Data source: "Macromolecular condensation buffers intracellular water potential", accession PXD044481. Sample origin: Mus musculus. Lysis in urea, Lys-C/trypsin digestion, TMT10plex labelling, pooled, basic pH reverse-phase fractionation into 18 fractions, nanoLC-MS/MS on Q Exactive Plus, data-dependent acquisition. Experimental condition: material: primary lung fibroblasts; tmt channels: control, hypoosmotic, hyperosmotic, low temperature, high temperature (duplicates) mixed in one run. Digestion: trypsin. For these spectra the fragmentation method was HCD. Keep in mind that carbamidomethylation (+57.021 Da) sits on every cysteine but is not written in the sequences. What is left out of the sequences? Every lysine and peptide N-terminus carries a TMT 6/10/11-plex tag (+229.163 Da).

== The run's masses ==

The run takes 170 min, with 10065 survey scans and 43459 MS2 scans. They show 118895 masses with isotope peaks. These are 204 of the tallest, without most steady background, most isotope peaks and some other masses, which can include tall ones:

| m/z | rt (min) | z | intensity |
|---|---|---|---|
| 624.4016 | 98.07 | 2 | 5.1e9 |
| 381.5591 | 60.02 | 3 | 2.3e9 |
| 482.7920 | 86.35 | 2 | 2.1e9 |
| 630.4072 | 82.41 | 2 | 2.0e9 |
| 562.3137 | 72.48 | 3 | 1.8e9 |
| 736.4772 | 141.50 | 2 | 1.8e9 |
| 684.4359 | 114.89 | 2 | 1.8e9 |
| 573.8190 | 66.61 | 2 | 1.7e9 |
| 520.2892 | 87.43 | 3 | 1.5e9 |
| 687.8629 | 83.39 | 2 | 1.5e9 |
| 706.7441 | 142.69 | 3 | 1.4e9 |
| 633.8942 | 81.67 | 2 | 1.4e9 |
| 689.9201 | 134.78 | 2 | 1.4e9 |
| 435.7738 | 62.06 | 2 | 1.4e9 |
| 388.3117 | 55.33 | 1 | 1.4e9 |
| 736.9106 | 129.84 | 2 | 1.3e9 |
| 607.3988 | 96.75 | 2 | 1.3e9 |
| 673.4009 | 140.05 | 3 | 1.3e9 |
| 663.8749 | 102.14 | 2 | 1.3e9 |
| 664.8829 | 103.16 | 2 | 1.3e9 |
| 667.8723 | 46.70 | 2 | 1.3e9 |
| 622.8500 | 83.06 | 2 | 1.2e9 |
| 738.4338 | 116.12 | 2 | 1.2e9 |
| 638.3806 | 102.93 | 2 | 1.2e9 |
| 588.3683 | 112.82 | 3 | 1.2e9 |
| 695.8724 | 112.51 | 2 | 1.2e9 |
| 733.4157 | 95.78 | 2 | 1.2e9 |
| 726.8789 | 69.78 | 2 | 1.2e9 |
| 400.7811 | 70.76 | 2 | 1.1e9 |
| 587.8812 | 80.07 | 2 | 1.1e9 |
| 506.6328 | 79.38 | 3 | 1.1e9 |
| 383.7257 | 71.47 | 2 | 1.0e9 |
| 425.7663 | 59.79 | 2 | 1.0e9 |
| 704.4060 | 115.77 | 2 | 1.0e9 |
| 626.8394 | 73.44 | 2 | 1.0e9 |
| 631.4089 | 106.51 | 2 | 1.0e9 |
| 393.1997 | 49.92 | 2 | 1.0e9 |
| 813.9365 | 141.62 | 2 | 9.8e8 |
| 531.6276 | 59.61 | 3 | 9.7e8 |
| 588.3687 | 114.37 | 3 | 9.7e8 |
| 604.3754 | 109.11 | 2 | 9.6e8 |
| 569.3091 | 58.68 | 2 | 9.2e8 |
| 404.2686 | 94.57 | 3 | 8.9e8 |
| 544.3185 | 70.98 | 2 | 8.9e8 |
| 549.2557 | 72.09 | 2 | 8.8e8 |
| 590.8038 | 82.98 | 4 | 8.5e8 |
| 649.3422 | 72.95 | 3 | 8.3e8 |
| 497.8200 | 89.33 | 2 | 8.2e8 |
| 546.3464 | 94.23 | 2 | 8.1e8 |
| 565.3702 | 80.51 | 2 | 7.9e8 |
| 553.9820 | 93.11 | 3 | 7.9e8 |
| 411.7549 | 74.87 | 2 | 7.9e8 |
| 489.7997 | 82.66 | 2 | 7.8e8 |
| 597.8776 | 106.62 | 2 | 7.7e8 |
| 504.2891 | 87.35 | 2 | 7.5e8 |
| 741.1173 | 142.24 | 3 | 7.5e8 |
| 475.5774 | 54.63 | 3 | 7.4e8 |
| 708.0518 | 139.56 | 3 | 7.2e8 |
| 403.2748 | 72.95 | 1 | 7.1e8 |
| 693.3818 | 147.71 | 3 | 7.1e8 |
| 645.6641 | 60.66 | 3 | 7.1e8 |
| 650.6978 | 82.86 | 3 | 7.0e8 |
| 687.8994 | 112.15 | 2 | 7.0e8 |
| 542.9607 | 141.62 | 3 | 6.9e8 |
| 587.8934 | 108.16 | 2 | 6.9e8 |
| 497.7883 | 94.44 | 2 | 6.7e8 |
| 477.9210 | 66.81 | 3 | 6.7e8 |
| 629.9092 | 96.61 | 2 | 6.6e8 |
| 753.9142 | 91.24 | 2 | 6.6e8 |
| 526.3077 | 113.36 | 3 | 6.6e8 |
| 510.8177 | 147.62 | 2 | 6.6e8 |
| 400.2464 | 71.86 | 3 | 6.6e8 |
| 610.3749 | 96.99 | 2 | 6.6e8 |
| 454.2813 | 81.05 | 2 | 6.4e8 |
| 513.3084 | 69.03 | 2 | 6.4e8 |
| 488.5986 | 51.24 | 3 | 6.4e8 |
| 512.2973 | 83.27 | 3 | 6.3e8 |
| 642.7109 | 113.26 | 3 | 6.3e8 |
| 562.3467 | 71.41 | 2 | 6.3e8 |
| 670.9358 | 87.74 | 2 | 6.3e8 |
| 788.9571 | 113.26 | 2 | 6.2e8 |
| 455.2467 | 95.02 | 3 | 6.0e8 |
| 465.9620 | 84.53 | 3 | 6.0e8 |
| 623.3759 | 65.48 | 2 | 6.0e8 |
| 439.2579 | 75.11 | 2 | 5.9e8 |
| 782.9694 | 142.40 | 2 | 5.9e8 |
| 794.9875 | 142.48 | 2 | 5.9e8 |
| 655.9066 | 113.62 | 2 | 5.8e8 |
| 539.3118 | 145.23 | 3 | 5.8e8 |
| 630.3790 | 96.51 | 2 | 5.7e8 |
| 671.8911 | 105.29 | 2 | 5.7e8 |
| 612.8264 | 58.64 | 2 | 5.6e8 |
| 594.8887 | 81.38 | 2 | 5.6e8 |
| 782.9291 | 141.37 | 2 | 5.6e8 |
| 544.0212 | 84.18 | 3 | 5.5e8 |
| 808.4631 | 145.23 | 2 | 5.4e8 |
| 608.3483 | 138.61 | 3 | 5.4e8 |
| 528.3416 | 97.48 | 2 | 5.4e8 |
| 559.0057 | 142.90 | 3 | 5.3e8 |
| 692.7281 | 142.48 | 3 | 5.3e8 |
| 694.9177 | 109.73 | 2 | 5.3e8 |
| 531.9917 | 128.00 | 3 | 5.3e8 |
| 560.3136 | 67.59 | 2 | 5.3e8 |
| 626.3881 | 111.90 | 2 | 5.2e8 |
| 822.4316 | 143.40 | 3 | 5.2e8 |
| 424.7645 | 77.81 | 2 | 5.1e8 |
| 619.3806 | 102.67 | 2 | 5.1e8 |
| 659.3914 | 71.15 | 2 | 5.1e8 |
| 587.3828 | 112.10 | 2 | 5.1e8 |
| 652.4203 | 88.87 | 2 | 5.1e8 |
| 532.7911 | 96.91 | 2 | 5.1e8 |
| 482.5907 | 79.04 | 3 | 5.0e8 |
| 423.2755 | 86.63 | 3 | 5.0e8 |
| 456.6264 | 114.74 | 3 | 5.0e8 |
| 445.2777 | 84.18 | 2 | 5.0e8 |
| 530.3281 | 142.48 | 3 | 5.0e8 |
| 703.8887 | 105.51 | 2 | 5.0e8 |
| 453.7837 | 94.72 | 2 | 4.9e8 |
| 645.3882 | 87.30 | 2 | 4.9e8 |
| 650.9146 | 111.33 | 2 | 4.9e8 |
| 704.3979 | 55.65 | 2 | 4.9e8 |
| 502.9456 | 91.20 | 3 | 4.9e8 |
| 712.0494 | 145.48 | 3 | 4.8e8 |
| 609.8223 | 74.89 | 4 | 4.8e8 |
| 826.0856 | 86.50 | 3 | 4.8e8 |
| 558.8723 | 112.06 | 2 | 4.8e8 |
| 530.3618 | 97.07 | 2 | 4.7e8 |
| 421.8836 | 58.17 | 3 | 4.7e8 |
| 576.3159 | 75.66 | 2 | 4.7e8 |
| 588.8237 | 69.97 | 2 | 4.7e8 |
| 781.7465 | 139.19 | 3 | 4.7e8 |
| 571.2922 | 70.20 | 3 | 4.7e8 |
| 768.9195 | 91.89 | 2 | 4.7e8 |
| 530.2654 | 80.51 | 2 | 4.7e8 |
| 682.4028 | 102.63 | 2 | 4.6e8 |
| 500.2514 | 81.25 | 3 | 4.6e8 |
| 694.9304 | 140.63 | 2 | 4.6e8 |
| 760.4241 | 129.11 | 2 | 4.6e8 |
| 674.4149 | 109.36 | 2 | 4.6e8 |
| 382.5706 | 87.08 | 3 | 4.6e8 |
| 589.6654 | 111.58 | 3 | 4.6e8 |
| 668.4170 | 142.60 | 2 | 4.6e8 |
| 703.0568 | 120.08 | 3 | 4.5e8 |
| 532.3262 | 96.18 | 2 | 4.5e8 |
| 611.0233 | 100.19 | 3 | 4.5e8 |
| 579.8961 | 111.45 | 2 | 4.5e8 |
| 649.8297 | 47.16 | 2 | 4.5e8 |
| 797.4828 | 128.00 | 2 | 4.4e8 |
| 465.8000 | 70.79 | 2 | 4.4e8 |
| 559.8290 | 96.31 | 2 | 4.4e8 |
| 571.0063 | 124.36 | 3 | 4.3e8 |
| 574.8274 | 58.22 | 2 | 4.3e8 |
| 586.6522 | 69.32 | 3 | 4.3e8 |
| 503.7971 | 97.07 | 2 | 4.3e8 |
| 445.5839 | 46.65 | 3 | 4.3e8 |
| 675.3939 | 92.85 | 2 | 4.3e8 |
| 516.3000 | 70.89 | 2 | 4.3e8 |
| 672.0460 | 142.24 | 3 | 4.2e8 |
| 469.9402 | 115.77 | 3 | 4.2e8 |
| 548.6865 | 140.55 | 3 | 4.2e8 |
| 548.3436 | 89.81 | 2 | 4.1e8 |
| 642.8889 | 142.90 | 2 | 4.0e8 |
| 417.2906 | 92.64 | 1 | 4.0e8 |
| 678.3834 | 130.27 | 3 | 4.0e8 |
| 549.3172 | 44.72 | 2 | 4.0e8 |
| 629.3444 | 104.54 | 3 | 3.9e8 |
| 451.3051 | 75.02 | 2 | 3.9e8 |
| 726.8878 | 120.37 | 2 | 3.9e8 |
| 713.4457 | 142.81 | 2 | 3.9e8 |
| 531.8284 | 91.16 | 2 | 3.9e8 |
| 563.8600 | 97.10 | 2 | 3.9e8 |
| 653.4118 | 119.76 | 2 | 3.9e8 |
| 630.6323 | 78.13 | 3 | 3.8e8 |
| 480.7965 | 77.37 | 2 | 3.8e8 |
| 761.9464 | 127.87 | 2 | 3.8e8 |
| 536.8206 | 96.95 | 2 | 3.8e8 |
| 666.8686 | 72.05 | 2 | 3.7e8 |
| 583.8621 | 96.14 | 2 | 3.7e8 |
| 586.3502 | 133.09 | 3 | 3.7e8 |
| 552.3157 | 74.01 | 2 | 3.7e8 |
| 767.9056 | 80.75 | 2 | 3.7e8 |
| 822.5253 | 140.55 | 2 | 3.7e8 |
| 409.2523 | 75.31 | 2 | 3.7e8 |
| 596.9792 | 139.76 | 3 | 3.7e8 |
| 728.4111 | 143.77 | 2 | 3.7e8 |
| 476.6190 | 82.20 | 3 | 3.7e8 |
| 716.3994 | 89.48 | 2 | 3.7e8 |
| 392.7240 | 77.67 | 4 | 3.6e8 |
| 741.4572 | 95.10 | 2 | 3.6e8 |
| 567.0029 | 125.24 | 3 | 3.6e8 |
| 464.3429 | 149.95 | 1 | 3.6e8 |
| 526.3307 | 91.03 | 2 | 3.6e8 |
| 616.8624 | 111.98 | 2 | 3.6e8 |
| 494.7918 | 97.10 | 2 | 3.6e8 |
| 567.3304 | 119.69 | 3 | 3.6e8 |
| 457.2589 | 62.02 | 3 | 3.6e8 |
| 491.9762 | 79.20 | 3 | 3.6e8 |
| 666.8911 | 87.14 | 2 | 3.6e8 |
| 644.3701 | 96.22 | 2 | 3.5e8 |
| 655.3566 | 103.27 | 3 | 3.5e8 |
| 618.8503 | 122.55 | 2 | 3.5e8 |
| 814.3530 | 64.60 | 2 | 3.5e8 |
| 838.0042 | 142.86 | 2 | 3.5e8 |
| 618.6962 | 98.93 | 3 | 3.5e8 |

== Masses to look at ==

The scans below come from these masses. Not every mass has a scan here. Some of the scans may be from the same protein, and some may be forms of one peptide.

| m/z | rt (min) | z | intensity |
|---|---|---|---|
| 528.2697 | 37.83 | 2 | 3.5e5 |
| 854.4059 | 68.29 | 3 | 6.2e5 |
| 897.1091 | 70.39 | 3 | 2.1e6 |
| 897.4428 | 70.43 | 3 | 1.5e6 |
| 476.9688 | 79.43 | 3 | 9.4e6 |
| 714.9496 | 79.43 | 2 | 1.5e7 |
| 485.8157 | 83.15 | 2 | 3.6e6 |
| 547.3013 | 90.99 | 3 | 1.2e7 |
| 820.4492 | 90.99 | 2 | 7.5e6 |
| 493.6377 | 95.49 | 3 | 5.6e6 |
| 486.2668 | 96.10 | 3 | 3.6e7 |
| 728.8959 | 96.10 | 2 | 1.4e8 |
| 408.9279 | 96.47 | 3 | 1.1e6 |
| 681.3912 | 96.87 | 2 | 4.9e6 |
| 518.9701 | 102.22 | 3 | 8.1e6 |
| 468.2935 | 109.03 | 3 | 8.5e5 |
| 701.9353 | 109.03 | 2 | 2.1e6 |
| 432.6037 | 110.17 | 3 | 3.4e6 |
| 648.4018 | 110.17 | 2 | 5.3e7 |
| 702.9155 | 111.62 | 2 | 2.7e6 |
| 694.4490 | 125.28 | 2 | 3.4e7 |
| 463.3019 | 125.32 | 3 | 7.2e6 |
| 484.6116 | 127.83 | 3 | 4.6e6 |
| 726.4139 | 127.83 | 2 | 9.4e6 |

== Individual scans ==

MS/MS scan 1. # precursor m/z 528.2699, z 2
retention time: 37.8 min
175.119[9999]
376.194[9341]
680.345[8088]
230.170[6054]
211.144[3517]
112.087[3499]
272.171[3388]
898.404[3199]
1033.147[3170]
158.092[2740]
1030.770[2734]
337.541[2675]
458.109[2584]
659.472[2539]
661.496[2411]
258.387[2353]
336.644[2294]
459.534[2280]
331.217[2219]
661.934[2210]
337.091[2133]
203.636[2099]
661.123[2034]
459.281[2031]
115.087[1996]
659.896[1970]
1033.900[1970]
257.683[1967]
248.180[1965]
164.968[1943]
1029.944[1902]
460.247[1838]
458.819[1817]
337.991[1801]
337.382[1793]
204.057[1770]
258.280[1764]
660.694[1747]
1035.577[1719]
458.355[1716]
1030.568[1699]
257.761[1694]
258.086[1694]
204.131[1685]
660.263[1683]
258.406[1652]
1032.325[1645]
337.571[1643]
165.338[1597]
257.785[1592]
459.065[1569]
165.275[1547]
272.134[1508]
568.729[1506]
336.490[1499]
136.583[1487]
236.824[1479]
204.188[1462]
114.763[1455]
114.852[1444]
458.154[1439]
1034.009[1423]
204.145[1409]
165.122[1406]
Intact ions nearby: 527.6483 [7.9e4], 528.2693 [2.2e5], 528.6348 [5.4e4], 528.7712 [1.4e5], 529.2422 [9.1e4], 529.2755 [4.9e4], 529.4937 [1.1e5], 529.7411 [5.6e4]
Peak identities: 175.12 y1, 376.19 y3, 331.22 b1, 680.35 b4, 158.09 y1-NH3, 272.13 y2-NH3, 112.09 imm(R-NH3), 230.17 tag ion
Candidate sequences:
* TFSDSNR - 0.75
* another sequence or form - 0.25
Source protein: Tyrosine-protein phosphatase non-receptor type 13 (Ptpn13, Q64512), if the peptide is right

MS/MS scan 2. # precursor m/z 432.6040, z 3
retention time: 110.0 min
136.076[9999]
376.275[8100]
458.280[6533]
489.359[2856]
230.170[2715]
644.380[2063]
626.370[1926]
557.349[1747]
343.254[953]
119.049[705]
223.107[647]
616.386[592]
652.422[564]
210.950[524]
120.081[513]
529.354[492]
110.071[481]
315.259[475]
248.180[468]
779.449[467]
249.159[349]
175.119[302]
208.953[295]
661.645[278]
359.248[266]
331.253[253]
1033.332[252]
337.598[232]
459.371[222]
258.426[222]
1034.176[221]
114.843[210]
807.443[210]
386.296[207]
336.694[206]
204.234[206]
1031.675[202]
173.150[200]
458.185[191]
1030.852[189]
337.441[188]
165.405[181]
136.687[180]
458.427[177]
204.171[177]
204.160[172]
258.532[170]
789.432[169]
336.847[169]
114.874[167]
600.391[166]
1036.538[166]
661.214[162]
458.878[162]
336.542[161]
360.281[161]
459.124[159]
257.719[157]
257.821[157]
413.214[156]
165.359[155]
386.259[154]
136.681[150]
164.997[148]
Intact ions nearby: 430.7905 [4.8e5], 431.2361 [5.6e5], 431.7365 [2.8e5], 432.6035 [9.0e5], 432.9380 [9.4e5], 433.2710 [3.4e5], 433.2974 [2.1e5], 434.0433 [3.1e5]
Peak identities: 376.28 y1, 489.36 y2, 652.42 y3, 343.25 b1, 458.28 b2, 557.35 b3, 644.38 b4, 807.44 b5, 359.25 y1-NH3, 626.37 b4-H2O, 789.43 b5-H2O, 315.26 a1, 529.35 a3, 616.39 a4, 779.45 a5, 136.08 imm(Y), 230.17 tag ion
Candidate sequences:
* LDVSYIK - 0.98
Source protein: Tyrosine-protein phosphatase non-receptor type 13 (Ptpn13, Q64512)

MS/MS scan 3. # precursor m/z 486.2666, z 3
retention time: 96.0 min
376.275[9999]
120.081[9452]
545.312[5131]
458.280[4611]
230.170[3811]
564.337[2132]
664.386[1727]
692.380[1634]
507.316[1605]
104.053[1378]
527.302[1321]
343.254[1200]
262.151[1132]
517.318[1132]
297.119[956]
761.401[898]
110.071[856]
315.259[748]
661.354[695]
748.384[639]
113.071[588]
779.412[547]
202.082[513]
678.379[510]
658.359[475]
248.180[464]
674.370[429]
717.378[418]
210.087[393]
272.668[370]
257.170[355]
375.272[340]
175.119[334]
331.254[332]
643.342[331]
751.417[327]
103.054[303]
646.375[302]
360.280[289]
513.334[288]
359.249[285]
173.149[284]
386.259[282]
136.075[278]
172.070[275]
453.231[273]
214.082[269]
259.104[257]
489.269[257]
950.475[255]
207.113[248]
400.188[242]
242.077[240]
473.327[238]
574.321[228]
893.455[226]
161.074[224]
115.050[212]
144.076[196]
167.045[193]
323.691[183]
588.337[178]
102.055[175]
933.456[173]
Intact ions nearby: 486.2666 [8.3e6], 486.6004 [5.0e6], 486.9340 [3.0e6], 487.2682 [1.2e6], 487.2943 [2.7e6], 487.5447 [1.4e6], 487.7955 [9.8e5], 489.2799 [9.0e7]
Peak identities: 376.28 y1, 507.32 y2, 564.34 y3, 678.38 y4, 343.25 b1, 458.28 b2, 545.31 b3, 692.38 b4, 779.41 b5, 893.46 b6, 950.48 b7, 359.25 y1-NH3, 661.35 y4-NH3, 748.38 y5-NH3, 527.30 b3-H2O, 674.37 b4-H2O, 761.40 b5-H2O, 933.46 b7-NH3, 315.26 a1, 517.32 a3, 664.39 a4, 751.42 a5, 144.08 int. NG-CO, 172.07 int. NG, 202.08 int. SN, 259.10 int. SNG, 104.05 imm(M), 120.08 imm(F), 230.17 tag ion
Candidate sequences:
* LDSFSNGMK - 0.99
Source protein: Hemoglobin subunit beta (HBB, P02070, Bos taurus) (or a close relative), a common contaminant

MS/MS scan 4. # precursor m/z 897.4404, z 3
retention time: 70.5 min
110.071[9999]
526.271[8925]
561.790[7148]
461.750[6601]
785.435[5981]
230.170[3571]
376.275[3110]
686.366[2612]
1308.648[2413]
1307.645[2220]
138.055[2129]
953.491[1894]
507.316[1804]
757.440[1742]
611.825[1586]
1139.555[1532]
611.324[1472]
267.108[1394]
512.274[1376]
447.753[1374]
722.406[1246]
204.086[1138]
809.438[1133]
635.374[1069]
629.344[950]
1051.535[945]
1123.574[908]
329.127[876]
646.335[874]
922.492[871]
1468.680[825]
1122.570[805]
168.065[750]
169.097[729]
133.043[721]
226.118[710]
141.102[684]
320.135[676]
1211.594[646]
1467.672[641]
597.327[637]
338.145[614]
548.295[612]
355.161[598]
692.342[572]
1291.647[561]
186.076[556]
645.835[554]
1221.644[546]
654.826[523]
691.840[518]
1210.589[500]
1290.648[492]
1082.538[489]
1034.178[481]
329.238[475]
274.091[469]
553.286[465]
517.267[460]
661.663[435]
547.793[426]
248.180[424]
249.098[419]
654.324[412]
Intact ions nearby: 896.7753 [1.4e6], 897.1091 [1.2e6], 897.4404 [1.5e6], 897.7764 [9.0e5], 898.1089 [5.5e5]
Peak identities: 376.28 y1, 507.32 y2, 635.37 y3, 722.41 y4, 809.44 y5, 953.49 y7, 1082.54 y8, 1139.56 y9, 1210.59 y10, 1307.65 y11, 654.32 y11(2+), 1467.67 y12, 329.24 b1, 629.34 b4, 686.37 b5, 785.44 b6, 922.49 b7, 461.75 b7(2+), 1051.54 b8, 526.27 b8(2+), 1122.57 b9, 561.79 b9(2+), 1221.64 b10, 611.32 b10(2+), 517.27 b8-H2O(2+), 757.44 a6, 141.10 int. PA-CO, 169.10 int. PA, 226.12 int. PAG, 249.10 int. HE-H2O, 267.11 int. HE, 320.14 int. HEA-H2O, 329.13 int. CPA, 338.15 int. HEA, 355.16 int. PAGE, 110.07 imm(H), 133.04 imm(C(cam)), 230.17 tag ion, 611.83 b10(2+) isotope, 654.83 y11(2+) isotope, 1123.57 b9 isotope, 1211.59 y10 isotope, 1308.65 y11 isotope, 1468.68 y12 isotope
Candidate sequences:
* VNGEGVHEAVCPAGEGSSSQMK selected as M+2 - 0.99
Source protein: Tyrosine-protein phosphatase non-receptor type 13 (Ptpn13, Q64512)

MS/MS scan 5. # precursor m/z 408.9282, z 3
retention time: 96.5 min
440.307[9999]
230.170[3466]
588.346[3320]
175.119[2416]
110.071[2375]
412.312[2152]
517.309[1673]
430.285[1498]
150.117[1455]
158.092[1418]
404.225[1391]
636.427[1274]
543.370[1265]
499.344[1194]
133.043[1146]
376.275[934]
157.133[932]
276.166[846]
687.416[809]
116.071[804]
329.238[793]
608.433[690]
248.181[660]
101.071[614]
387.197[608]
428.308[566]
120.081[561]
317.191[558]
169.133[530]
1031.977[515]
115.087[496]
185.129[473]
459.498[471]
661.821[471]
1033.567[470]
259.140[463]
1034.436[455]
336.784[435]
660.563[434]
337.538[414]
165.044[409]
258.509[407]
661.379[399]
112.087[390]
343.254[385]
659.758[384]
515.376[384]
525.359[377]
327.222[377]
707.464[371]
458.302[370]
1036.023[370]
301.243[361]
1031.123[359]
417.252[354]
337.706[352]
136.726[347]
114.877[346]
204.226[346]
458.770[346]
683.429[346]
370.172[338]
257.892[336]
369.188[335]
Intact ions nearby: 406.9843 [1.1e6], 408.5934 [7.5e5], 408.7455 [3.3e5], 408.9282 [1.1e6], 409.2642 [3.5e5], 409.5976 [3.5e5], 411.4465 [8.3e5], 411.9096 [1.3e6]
Peak identities: 175.12 y1, 276.17 y2, 404.23 y3, 517.31 y4, 588.35 y5, 687.42 y6, 327.22 b1, 440.31 b2, 636.43 b4, 707.46 b5, 158.09 y1-NH3, 259.14 y2-NH3, 387.20 y3-NH3, 412.31 a2, 608.43 a4, 157.13 int. AL-CO, 185.13 int. AL, 101.07 imm(Q), 112.09 imm(R-NH3), 230.17 tag ion
Candidate sequences:
* PLPVALQTR selected as M+1 - 0.99
Source protein: Polyglutamine-binding protein 1 (Pqbp1, Q91VJ5)

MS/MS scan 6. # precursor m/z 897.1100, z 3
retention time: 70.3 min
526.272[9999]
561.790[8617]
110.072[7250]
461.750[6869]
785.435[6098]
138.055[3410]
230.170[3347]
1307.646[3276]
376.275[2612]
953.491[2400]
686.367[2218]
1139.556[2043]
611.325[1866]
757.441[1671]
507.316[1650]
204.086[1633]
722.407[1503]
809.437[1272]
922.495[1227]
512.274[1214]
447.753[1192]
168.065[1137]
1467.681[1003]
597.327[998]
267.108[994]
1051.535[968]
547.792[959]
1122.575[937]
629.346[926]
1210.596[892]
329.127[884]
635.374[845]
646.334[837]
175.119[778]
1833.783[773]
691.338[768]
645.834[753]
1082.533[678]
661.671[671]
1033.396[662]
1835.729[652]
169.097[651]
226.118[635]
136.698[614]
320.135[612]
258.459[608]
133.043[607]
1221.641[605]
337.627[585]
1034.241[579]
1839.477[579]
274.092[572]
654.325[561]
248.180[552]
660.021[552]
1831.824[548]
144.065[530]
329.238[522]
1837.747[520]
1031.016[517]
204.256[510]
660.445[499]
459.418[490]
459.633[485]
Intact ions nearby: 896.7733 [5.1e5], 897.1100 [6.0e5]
Peak identities: 376.28 y1, 507.32 y2, 635.37 y3, 722.41 y4, 809.44 y5, 953.49 y7, 1082.53 y8, 1139.56 y9, 1210.60 y10, 1307.65 y11, 654.33 y11(2+), 1467.68 y12, 329.24 b1, 629.35 b4, 686.37 b5, 785.44 b6, 922.50 b7, 461.75 b7(2+), 1051.54 b8, 526.27 b8(2+), 1122.58 b9, 561.79 b9(2+), 1221.64 b10, 611.33 b10(2+), 691.34 b11(2+), 757.44 a6, 169.10 int. PA, 226.12 int. PAG, 267.11 int. HE, 329.13 int. CPA, 110.07 imm(H), 133.04 imm(C(cam)), 230.17 tag ion
Candidate sequences:
* VNGEGVHEAVCPAGEGSSSQMK selected as M+1 - 0.99
Source protein: Tyrosine-protein phosphatase non-receptor type 13 (Ptpn13, Q64512)

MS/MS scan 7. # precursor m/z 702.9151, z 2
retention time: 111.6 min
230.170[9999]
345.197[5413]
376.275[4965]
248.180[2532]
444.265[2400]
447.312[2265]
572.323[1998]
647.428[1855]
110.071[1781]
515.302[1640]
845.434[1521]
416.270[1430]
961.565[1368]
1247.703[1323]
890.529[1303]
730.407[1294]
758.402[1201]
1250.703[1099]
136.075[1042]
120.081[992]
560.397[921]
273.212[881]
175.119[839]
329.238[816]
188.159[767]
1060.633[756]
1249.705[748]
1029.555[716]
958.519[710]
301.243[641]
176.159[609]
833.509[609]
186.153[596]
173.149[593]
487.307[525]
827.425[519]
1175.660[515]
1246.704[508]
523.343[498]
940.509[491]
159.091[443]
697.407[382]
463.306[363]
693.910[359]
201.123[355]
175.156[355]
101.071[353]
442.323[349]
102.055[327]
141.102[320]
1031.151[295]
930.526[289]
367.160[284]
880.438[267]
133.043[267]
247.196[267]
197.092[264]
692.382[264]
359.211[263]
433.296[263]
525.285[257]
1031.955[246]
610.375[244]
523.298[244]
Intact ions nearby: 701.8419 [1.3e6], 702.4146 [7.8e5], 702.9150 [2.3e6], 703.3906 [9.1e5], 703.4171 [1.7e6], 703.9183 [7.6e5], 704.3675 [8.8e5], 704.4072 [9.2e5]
Peak identities: 376.28 y1, 447.31 y2, 560.40 y3, 647.43 y4, 833.51 y5, 890.53 y6, 961.57 y7, 1060.63 y8, 345.20 b1, 444.27 b2, 515.30 b3, 572.32 b4, 758.40 b5, 845.43 b6, 958.52 b7, 1029.56 b8, 827.43 b6-H2O, 940.51 b7-H2O, 416.27 a2, 487.31 a3, 730.41 a5, 930.53 a7, 693.91 prec-H2O(2+), 201.12 int. SL, 159.09 imm(W), 230.17 tag ion
Candidate sequences:
* DVAGWSLAK - 0.99
Source protein: Microtubule cross-linking factor 2 (Mtcl2, E1U8D0)

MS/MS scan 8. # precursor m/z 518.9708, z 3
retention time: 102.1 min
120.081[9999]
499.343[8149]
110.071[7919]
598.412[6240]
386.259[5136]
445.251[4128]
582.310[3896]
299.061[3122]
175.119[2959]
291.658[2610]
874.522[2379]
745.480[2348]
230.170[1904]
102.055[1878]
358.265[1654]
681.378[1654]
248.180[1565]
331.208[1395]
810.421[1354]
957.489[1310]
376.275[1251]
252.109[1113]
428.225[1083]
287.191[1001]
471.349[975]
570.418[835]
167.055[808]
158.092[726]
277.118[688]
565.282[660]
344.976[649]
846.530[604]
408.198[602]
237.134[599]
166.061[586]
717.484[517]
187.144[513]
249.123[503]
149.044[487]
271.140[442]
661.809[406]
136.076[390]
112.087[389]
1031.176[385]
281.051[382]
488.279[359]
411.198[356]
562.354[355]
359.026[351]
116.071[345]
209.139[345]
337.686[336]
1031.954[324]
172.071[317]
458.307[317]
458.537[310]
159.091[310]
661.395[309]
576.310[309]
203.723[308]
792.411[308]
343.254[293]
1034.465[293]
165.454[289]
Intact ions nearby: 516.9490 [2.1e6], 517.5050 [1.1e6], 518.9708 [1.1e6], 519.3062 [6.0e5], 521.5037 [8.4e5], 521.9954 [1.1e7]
Peak identities: 175.12 y1, 331.21 y3, 445.25 y4, 582.31 y5, 291.66 y5(2+), 681.38 y6, 810.42 y7, 957.49 y8, 287.19 b1, 386.26 b2, 499.34 b3, 598.41 b4, 745.48 b5, 874.52 b6, 158.09 y1-NH3, 428.23 y4-NH3, 565.28 y5-NH3, 792.41 y7-H2O, 358.27 a2, 471.35 a3, 570.42 a4, 717.48 a5, 846.53 a6, 172.07 int. NG, 209.14 int. VH-CO, 237.13 int. VH, 249.12 int. FE-CO, 252.11 int. HN, 271.14 int. NGV, 277.12 int. FE, 408.20 int. VHNG, 102.06 imm(E), 110.07 imm(H), 112.09 imm(R-NH3), 120.08 imm(F), 230.17 tag ion
Candidate sequences:
* GVLVFEVHNGVR - 0.99
Source protein: Tyrosine-protein phosphatase non-receptor type 13 (Ptpn13, Q64512)

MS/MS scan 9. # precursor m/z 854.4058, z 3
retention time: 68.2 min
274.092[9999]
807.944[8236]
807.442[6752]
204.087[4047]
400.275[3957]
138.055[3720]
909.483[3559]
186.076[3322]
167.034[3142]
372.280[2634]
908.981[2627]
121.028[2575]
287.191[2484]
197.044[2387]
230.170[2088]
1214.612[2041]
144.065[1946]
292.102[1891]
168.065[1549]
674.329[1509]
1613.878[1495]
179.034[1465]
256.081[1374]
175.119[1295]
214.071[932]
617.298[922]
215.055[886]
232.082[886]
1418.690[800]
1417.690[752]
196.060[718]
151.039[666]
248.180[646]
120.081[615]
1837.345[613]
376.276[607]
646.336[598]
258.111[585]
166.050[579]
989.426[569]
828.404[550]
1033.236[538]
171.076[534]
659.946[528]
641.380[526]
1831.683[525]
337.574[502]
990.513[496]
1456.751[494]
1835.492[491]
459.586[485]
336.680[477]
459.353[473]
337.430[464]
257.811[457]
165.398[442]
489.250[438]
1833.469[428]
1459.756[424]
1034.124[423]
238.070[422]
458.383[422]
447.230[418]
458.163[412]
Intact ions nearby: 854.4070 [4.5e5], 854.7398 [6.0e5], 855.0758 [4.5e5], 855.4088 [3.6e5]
Peak identities: no ion series assigned
Candidate sequences: no confident match

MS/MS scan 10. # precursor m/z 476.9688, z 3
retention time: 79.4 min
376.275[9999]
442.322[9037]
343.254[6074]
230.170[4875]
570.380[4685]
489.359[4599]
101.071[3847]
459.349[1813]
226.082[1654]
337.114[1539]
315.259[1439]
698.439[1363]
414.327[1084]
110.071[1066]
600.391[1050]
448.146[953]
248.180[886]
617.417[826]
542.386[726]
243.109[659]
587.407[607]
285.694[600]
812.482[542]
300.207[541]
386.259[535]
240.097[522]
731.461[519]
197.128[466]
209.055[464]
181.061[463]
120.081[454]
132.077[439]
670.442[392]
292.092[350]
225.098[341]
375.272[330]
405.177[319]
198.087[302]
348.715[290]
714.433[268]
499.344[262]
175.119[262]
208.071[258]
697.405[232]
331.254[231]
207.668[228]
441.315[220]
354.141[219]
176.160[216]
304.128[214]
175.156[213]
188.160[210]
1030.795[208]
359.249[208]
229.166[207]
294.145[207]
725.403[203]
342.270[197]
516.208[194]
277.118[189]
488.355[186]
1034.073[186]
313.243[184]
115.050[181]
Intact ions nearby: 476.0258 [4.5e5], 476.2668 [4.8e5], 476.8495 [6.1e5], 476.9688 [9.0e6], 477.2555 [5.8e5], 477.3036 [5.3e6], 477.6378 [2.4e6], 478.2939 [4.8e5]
Peak identities: 376.28 y1, 489.36 y2, 617.42 y3, 731.46 y4, 343.25 b1, 442.32 b2, 570.38 b3, 698.44 b4, 812.48 b5, 359.25 y1-NH3, 600.39 y3-NH3, 714.43 y4-NH3, 315.26 a1, 414.33 a2, 542.39 a3, 670.44 a4, 243.11 int. QN, 101.07 imm(Q), 230.17 tag ion
Candidate sequences:
* LVQQNQLK - 0.99
Source protein: Molybdenum cofactor biosynthesis protein 1 (Mocs1, Q5RKZ7)

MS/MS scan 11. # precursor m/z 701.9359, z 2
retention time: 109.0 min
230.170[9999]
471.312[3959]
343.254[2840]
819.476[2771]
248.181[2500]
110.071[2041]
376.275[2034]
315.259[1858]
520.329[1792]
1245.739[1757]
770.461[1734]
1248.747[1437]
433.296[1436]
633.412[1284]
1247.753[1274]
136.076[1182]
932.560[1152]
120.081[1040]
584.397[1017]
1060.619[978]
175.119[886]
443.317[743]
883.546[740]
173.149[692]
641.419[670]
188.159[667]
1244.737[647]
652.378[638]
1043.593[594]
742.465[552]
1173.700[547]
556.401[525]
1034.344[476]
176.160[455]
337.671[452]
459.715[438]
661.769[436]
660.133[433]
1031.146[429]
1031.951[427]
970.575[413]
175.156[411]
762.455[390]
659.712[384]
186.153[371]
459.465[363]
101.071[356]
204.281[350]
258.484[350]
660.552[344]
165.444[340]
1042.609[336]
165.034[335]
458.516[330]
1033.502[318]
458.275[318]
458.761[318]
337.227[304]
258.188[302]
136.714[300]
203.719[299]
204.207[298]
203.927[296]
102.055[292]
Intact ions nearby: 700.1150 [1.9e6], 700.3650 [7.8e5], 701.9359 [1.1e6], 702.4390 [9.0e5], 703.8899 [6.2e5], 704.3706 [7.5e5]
Peak identities: 376.28 y1, 433.30 y2, 520.33 y3, 633.41 y4, 762.46 y5, 819.48 y6, 932.56 y7, 1060.62 y8, 343.25 b1, 471.31 b2, 584.40 b3, 641.42 b4, 770.46 b5, 883.55 b6, 970.58 b7, 458.28 y7-NH3(2+), 1042.61 y8-H2O, 1043.59 y8-NH3, 315.26 a1, 443.32 a2, 556.40 a3, 742.47 a5, 101.07 imm(Q), 102.06 imm(E), 230.17 tag ion
Candidate sequences:
* LQIGELSGK - 0.99
Source protein: Microtubule cross-linking factor 2 (Mtcl2, E1U8D0)

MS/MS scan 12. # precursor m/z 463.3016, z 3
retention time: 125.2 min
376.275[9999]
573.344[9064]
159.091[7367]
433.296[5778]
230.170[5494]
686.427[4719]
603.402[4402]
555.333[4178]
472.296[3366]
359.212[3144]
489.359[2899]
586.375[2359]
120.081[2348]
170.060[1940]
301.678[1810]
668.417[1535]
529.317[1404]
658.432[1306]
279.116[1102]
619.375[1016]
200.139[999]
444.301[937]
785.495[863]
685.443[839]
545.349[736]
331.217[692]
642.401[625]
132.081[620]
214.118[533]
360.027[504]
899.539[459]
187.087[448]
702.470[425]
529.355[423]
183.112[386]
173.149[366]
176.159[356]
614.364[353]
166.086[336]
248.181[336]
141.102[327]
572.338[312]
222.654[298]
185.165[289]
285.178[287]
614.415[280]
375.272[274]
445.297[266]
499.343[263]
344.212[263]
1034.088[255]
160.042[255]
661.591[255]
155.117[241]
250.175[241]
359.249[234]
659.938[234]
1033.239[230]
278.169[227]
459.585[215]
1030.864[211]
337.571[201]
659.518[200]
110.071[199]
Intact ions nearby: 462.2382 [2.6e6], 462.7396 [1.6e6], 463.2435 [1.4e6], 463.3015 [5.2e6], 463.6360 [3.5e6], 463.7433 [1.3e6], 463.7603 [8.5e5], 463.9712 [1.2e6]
Peak identities: 376.28 y1, 489.36 y2, 603.40 y3, 702.47 y4, 359.21 b1, 472.30 b2, 573.34 b3, 686.43 b4, 785.50 b5, 899.54 b6, 359.25 y1-NH3, 586.38 y3-NH3, 685.44 y4-NH3, 555.33 b3-H2O, 668.42 b4-H2O, 331.22 a1, 444.30 a2, 545.35 a3, 658.43 a4, 214.12 int. VN, 230.17 tag ion
Candidate sequences:
* EITLVNLK - 0.99
Source protein: Tyrosine-protein phosphatase non-receptor type 13 (Ptpn13, Q64512)

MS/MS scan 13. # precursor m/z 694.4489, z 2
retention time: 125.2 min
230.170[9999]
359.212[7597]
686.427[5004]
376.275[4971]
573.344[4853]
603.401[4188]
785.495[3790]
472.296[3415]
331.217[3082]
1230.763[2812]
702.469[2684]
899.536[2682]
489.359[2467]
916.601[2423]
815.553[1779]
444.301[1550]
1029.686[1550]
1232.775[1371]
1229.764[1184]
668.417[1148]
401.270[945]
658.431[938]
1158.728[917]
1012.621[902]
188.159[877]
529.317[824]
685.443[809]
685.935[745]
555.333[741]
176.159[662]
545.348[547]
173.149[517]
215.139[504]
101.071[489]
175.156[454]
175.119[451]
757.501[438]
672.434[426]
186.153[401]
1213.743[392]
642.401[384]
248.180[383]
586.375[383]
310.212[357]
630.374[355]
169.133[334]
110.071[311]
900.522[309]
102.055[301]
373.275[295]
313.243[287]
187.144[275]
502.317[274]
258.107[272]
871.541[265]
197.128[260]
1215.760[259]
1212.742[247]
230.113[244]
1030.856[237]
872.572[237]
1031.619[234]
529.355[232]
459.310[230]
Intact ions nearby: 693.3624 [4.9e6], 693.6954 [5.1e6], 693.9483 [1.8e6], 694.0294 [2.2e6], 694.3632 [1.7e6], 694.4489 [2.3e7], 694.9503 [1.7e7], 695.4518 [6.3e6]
Same neutral mass as scan 12, in a different charge state and at about the same time. Shared peaks include scan 12's b3, b4, b5, b6, y1, y2, y3 and y4.
Peak identities: 376.28 y1, 489.36 y2, 603.40 y3, 702.47 y4, 815.55 y5, 916.60 y6, 1029.69 y7, 359.21 b1, 472.30 b2, 573.34 b3, 686.43 b4, 785.50 b5, 899.54 b6, 1012.62 b7, 586.38 y3-NH3, 555.33 b3-H2O, 668.42 b4-H2O, 331.22 a1, 444.30 a2, 545.35 a3, 658.43 a4, 757.50 a5, 871.54 a6, 685.44 prec-H2O(2+), 685.94 prec-NH3(2+), 187.14 int. IT-CO, 197.13 int. IT-H2O, 215.14 int. IT, 102.06 imm(E), 230.17 tag ion
Candidate sequences:
* EITLVNLK - 0.99
Source protein: Tyrosine-protein phosphatase non-receptor type 13 (Ptpn13, Q64512)

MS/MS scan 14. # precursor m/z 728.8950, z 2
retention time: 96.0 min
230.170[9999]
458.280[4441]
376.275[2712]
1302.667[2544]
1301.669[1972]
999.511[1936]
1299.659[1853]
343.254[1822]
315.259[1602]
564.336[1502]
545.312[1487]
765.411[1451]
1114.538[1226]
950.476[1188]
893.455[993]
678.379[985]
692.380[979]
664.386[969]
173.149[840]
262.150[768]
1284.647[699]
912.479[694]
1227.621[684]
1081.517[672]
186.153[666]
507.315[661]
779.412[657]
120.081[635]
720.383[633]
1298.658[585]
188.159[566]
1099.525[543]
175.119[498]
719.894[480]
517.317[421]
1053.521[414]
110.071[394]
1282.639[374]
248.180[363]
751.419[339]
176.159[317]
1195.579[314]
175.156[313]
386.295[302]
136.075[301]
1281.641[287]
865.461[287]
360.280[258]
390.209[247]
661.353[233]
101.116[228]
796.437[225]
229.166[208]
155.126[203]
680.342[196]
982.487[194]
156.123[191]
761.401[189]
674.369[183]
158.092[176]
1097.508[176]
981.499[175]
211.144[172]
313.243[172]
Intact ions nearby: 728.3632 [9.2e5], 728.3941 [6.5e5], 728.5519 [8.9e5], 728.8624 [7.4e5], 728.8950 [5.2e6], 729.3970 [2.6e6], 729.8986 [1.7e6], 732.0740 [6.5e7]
Same neutral mass as scan 3, at another charge and at about the same time. Shared peaks include scan 3's b4, b5, b6, b7, y1, y2, y3 and y4.
Peak identities: 376.28 y1, 507.32 y2, 564.34 y3, 678.38 y4, 765.41 y5, 912.48 y6, 999.51 y7, 1114.54 y8, 343.25 b1, 458.28 b2, 545.31 b3, 692.38 b4, 779.41 b5, 893.46 b6, 950.48 b7, 1081.52 b8, 661.35 y4-NH3, 981.50 y7-H2O, 982.49 y7-NH3, 1097.51 y8-NH3, 674.37 b4-H2O, 761.40 b5-H2O, 315.26 a1, 517.32 a3, 664.39 a4, 751.42 a5, 865.46 a6, 1053.52 a8, 719.89 prec-H2O(2+), 720.38 prec-NH3(2+), 120.08 imm(F), 230.17 tag ion
Candidate sequences:
* LDSFSNGMK - 0.99
Source protein: Hemoglobin subunit beta (HBB, P02070, Bos taurus) (or a close relative), a common contaminant

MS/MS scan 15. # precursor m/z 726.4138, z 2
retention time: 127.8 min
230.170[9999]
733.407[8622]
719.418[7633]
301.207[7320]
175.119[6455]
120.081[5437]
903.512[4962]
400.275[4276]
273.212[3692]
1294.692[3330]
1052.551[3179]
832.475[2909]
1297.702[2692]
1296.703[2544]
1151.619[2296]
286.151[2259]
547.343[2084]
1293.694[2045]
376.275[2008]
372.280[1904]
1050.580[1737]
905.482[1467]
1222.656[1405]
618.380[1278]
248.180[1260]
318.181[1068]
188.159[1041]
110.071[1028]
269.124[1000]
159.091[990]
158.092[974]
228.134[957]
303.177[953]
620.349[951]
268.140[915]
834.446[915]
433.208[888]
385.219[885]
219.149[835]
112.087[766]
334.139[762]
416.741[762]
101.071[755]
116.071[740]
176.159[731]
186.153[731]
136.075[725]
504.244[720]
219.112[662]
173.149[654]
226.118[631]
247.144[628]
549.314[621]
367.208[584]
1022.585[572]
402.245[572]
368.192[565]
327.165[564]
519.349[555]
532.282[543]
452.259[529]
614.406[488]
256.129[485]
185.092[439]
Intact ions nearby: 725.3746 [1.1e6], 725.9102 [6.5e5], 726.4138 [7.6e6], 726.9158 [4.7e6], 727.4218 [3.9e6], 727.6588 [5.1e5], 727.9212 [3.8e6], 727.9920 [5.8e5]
Peak identities: 175.12 y1, 303.18 y2, 402.25 y3, 549.31 y4, 620.35 y5, 719.42 y6, 834.45 y7, 905.48 y8, 1052.55 y9, 1151.62 y10, 301.21 b1, 400.28 b2, 547.34 b3, 618.38 b4, 733.41 b5, 832.48 b6, 903.51 b7, 1050.58 b8, 158.09 y1-NH3, 286.15 y2-NH3, 385.22 y3-NH3, 532.28 y4-NH3, 273.21 a1, 372.28 a2, 519.35 a3, 1022.59 a8, 219.11 int. FA, 219.15 int. VF-CO, 228.13 int. VQ, 247.14 int. VF, 318.18 int. VFA, 334.14 int. FAD, 433.21 int. VFAD, 101.07 imm(Q), 112.09 imm(R-NH3), 120.08 imm(F), 230.17 tag ion
Candidate sequences:
* AVFADVAFVQR - 0.99
Source protein: Threonine synthase-like 2 (Thnsl2, Q80W22)

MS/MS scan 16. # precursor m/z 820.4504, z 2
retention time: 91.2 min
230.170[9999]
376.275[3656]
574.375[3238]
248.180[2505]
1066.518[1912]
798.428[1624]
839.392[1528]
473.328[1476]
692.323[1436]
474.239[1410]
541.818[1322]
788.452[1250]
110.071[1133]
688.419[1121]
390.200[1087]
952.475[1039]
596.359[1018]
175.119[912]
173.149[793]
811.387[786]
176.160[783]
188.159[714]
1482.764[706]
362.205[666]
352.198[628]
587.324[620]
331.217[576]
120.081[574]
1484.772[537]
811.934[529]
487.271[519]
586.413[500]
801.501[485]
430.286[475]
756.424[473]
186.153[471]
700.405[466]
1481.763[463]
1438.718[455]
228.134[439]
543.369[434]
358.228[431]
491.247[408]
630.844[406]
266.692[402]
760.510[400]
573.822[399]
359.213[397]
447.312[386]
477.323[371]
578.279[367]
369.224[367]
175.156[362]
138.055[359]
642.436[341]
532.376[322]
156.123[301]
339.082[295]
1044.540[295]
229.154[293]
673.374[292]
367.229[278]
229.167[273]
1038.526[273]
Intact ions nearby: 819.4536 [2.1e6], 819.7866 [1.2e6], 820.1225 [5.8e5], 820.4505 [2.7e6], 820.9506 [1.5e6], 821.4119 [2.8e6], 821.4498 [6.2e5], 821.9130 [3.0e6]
Peak identities: 376.28 y1, 477.32 y2, 574.38 y3, 688.42 y4, 801.50 y5, 390.20 b1, 491.25 b2, 578.28 b3, 692.32 b4, 839.39 b5, 952.48 b6, 1066.52 b7, 362.21 a1, 1038.53 a7, 811.93 prec-NH3(2+), 120.08 imm(F), 230.17 tag ion
Candidate sequences:
* CTSNFLNPTK - 0.99
Source protein: Sortilin (Sort1, Q6PHU5)

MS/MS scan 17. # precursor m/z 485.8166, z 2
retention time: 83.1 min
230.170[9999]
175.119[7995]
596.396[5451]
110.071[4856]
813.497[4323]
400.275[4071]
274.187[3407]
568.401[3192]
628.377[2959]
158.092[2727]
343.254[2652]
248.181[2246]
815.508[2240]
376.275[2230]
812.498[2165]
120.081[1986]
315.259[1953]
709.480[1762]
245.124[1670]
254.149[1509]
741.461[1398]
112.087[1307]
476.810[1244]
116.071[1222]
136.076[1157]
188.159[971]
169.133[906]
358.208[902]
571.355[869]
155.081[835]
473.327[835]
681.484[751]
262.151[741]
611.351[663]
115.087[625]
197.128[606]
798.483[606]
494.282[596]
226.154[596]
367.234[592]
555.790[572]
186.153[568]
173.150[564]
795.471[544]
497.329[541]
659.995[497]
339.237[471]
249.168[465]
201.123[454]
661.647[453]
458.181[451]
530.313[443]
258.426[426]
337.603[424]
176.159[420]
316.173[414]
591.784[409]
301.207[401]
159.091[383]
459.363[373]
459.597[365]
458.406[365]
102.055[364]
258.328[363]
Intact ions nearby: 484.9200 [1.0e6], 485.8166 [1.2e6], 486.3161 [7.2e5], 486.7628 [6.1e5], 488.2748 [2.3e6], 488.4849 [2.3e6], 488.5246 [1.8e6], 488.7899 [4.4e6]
Peak identities: 175.12 y1, 262.15 y2, 571.36 y5, 628.38 y6, 343.25 b1, 400.28 b2, 497.33 b3, 596.40 b4, 709.48 b5, 158.09 y1-NH3, 245.12 y2-NH3, 358.21 y3-NH3, 611.35 y6-NH3, 315.26 a1, 568.40 a4, 681.48 a5, 476.81 prec-H2O(2+), 254.15 int. GPV, 367.23 int. GPVL, 112.09 imm(R-NH3), 230.17 tag ion
Candidate sequences:
* LGPVLSR - 0.98
Source protein: SAM and SH3 domain-containing protein 1 (Sash1, P59808)

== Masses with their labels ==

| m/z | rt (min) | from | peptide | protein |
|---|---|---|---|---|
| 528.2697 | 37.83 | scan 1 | TFSDSNR (uncertain) | Ptpn13, if the peptide is right |
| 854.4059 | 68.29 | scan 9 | unknown | - |
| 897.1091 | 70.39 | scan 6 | VNGEGVHEAVCPAGEGSSSQMK selected as M+1 | Ptpn13 |
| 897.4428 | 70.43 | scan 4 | VNGEGVHEAVCPAGEGSSSQMK selected as M+2 | Ptpn13 |
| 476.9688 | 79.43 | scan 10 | LVQQNQLK | Mocs1 |
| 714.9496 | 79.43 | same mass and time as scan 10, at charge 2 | LVQQNQLK | Mocs1 |
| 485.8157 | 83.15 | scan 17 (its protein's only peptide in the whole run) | LGPVLSR | Sash1 (rests on one peptide) |
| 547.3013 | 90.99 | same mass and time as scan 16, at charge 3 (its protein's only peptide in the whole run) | CTSNFLNPTK | Sort1 (rests on one peptide) |
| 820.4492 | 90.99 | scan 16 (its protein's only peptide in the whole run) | CTSNFLNPTK | Sort1 (rests on one peptide) |
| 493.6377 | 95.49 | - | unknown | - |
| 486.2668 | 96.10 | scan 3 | LDSFSNGMK | HBB of Bos taurus (or a close relative), a contaminant |
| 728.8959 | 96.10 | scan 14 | LDSFSNGMK | HBB of Bos taurus (or a close relative), a contaminant |
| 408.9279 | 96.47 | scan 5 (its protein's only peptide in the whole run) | PLPVALQTR selected as M+1 | Pqbp1 (rests on one peptide) |
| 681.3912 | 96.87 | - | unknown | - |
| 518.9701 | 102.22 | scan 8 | GVLVFEVHNGVR | Ptpn13 |
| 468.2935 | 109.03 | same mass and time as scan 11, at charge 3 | LQIGELSGK | Mtcl2 |
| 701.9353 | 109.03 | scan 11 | LQIGELSGK | Mtcl2 |
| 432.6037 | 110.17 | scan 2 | LDVSYIK | Ptpn13 |
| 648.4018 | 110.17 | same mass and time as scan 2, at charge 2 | LDVSYIK | Ptpn13 |
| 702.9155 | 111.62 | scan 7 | DVAGWSLAK | Mtcl2 |
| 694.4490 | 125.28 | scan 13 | EITLVNLK | Ptpn13 |
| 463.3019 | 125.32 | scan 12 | EITLVNLK | Ptpn13 |
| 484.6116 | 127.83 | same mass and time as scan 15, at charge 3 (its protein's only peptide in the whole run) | AVFADVAFVQR | Thnsl2 (rests on one peptide) |
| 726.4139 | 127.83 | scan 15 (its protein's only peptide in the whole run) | AVFADVAFVQR | Thnsl2 (rests on one peptide) |

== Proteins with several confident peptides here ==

- Scans 2, 4, 6, 8, 12 and 13: 4 peptides of Tyrosine-protein phosphatase non-receptor type 13 (Ptpn13, Q64512). These scans cover residues 731-737, 794-805, 1081-1088 and 1984-2005 of its 2453 residues. Scan 1 may belong here too.
- Scans 7 and 11: 2 peptides of Microtubule cross-linking factor 2 (Mtcl2, E1U8D0). These scans cover residues 39-47 and 574-582 of its 1654 residues.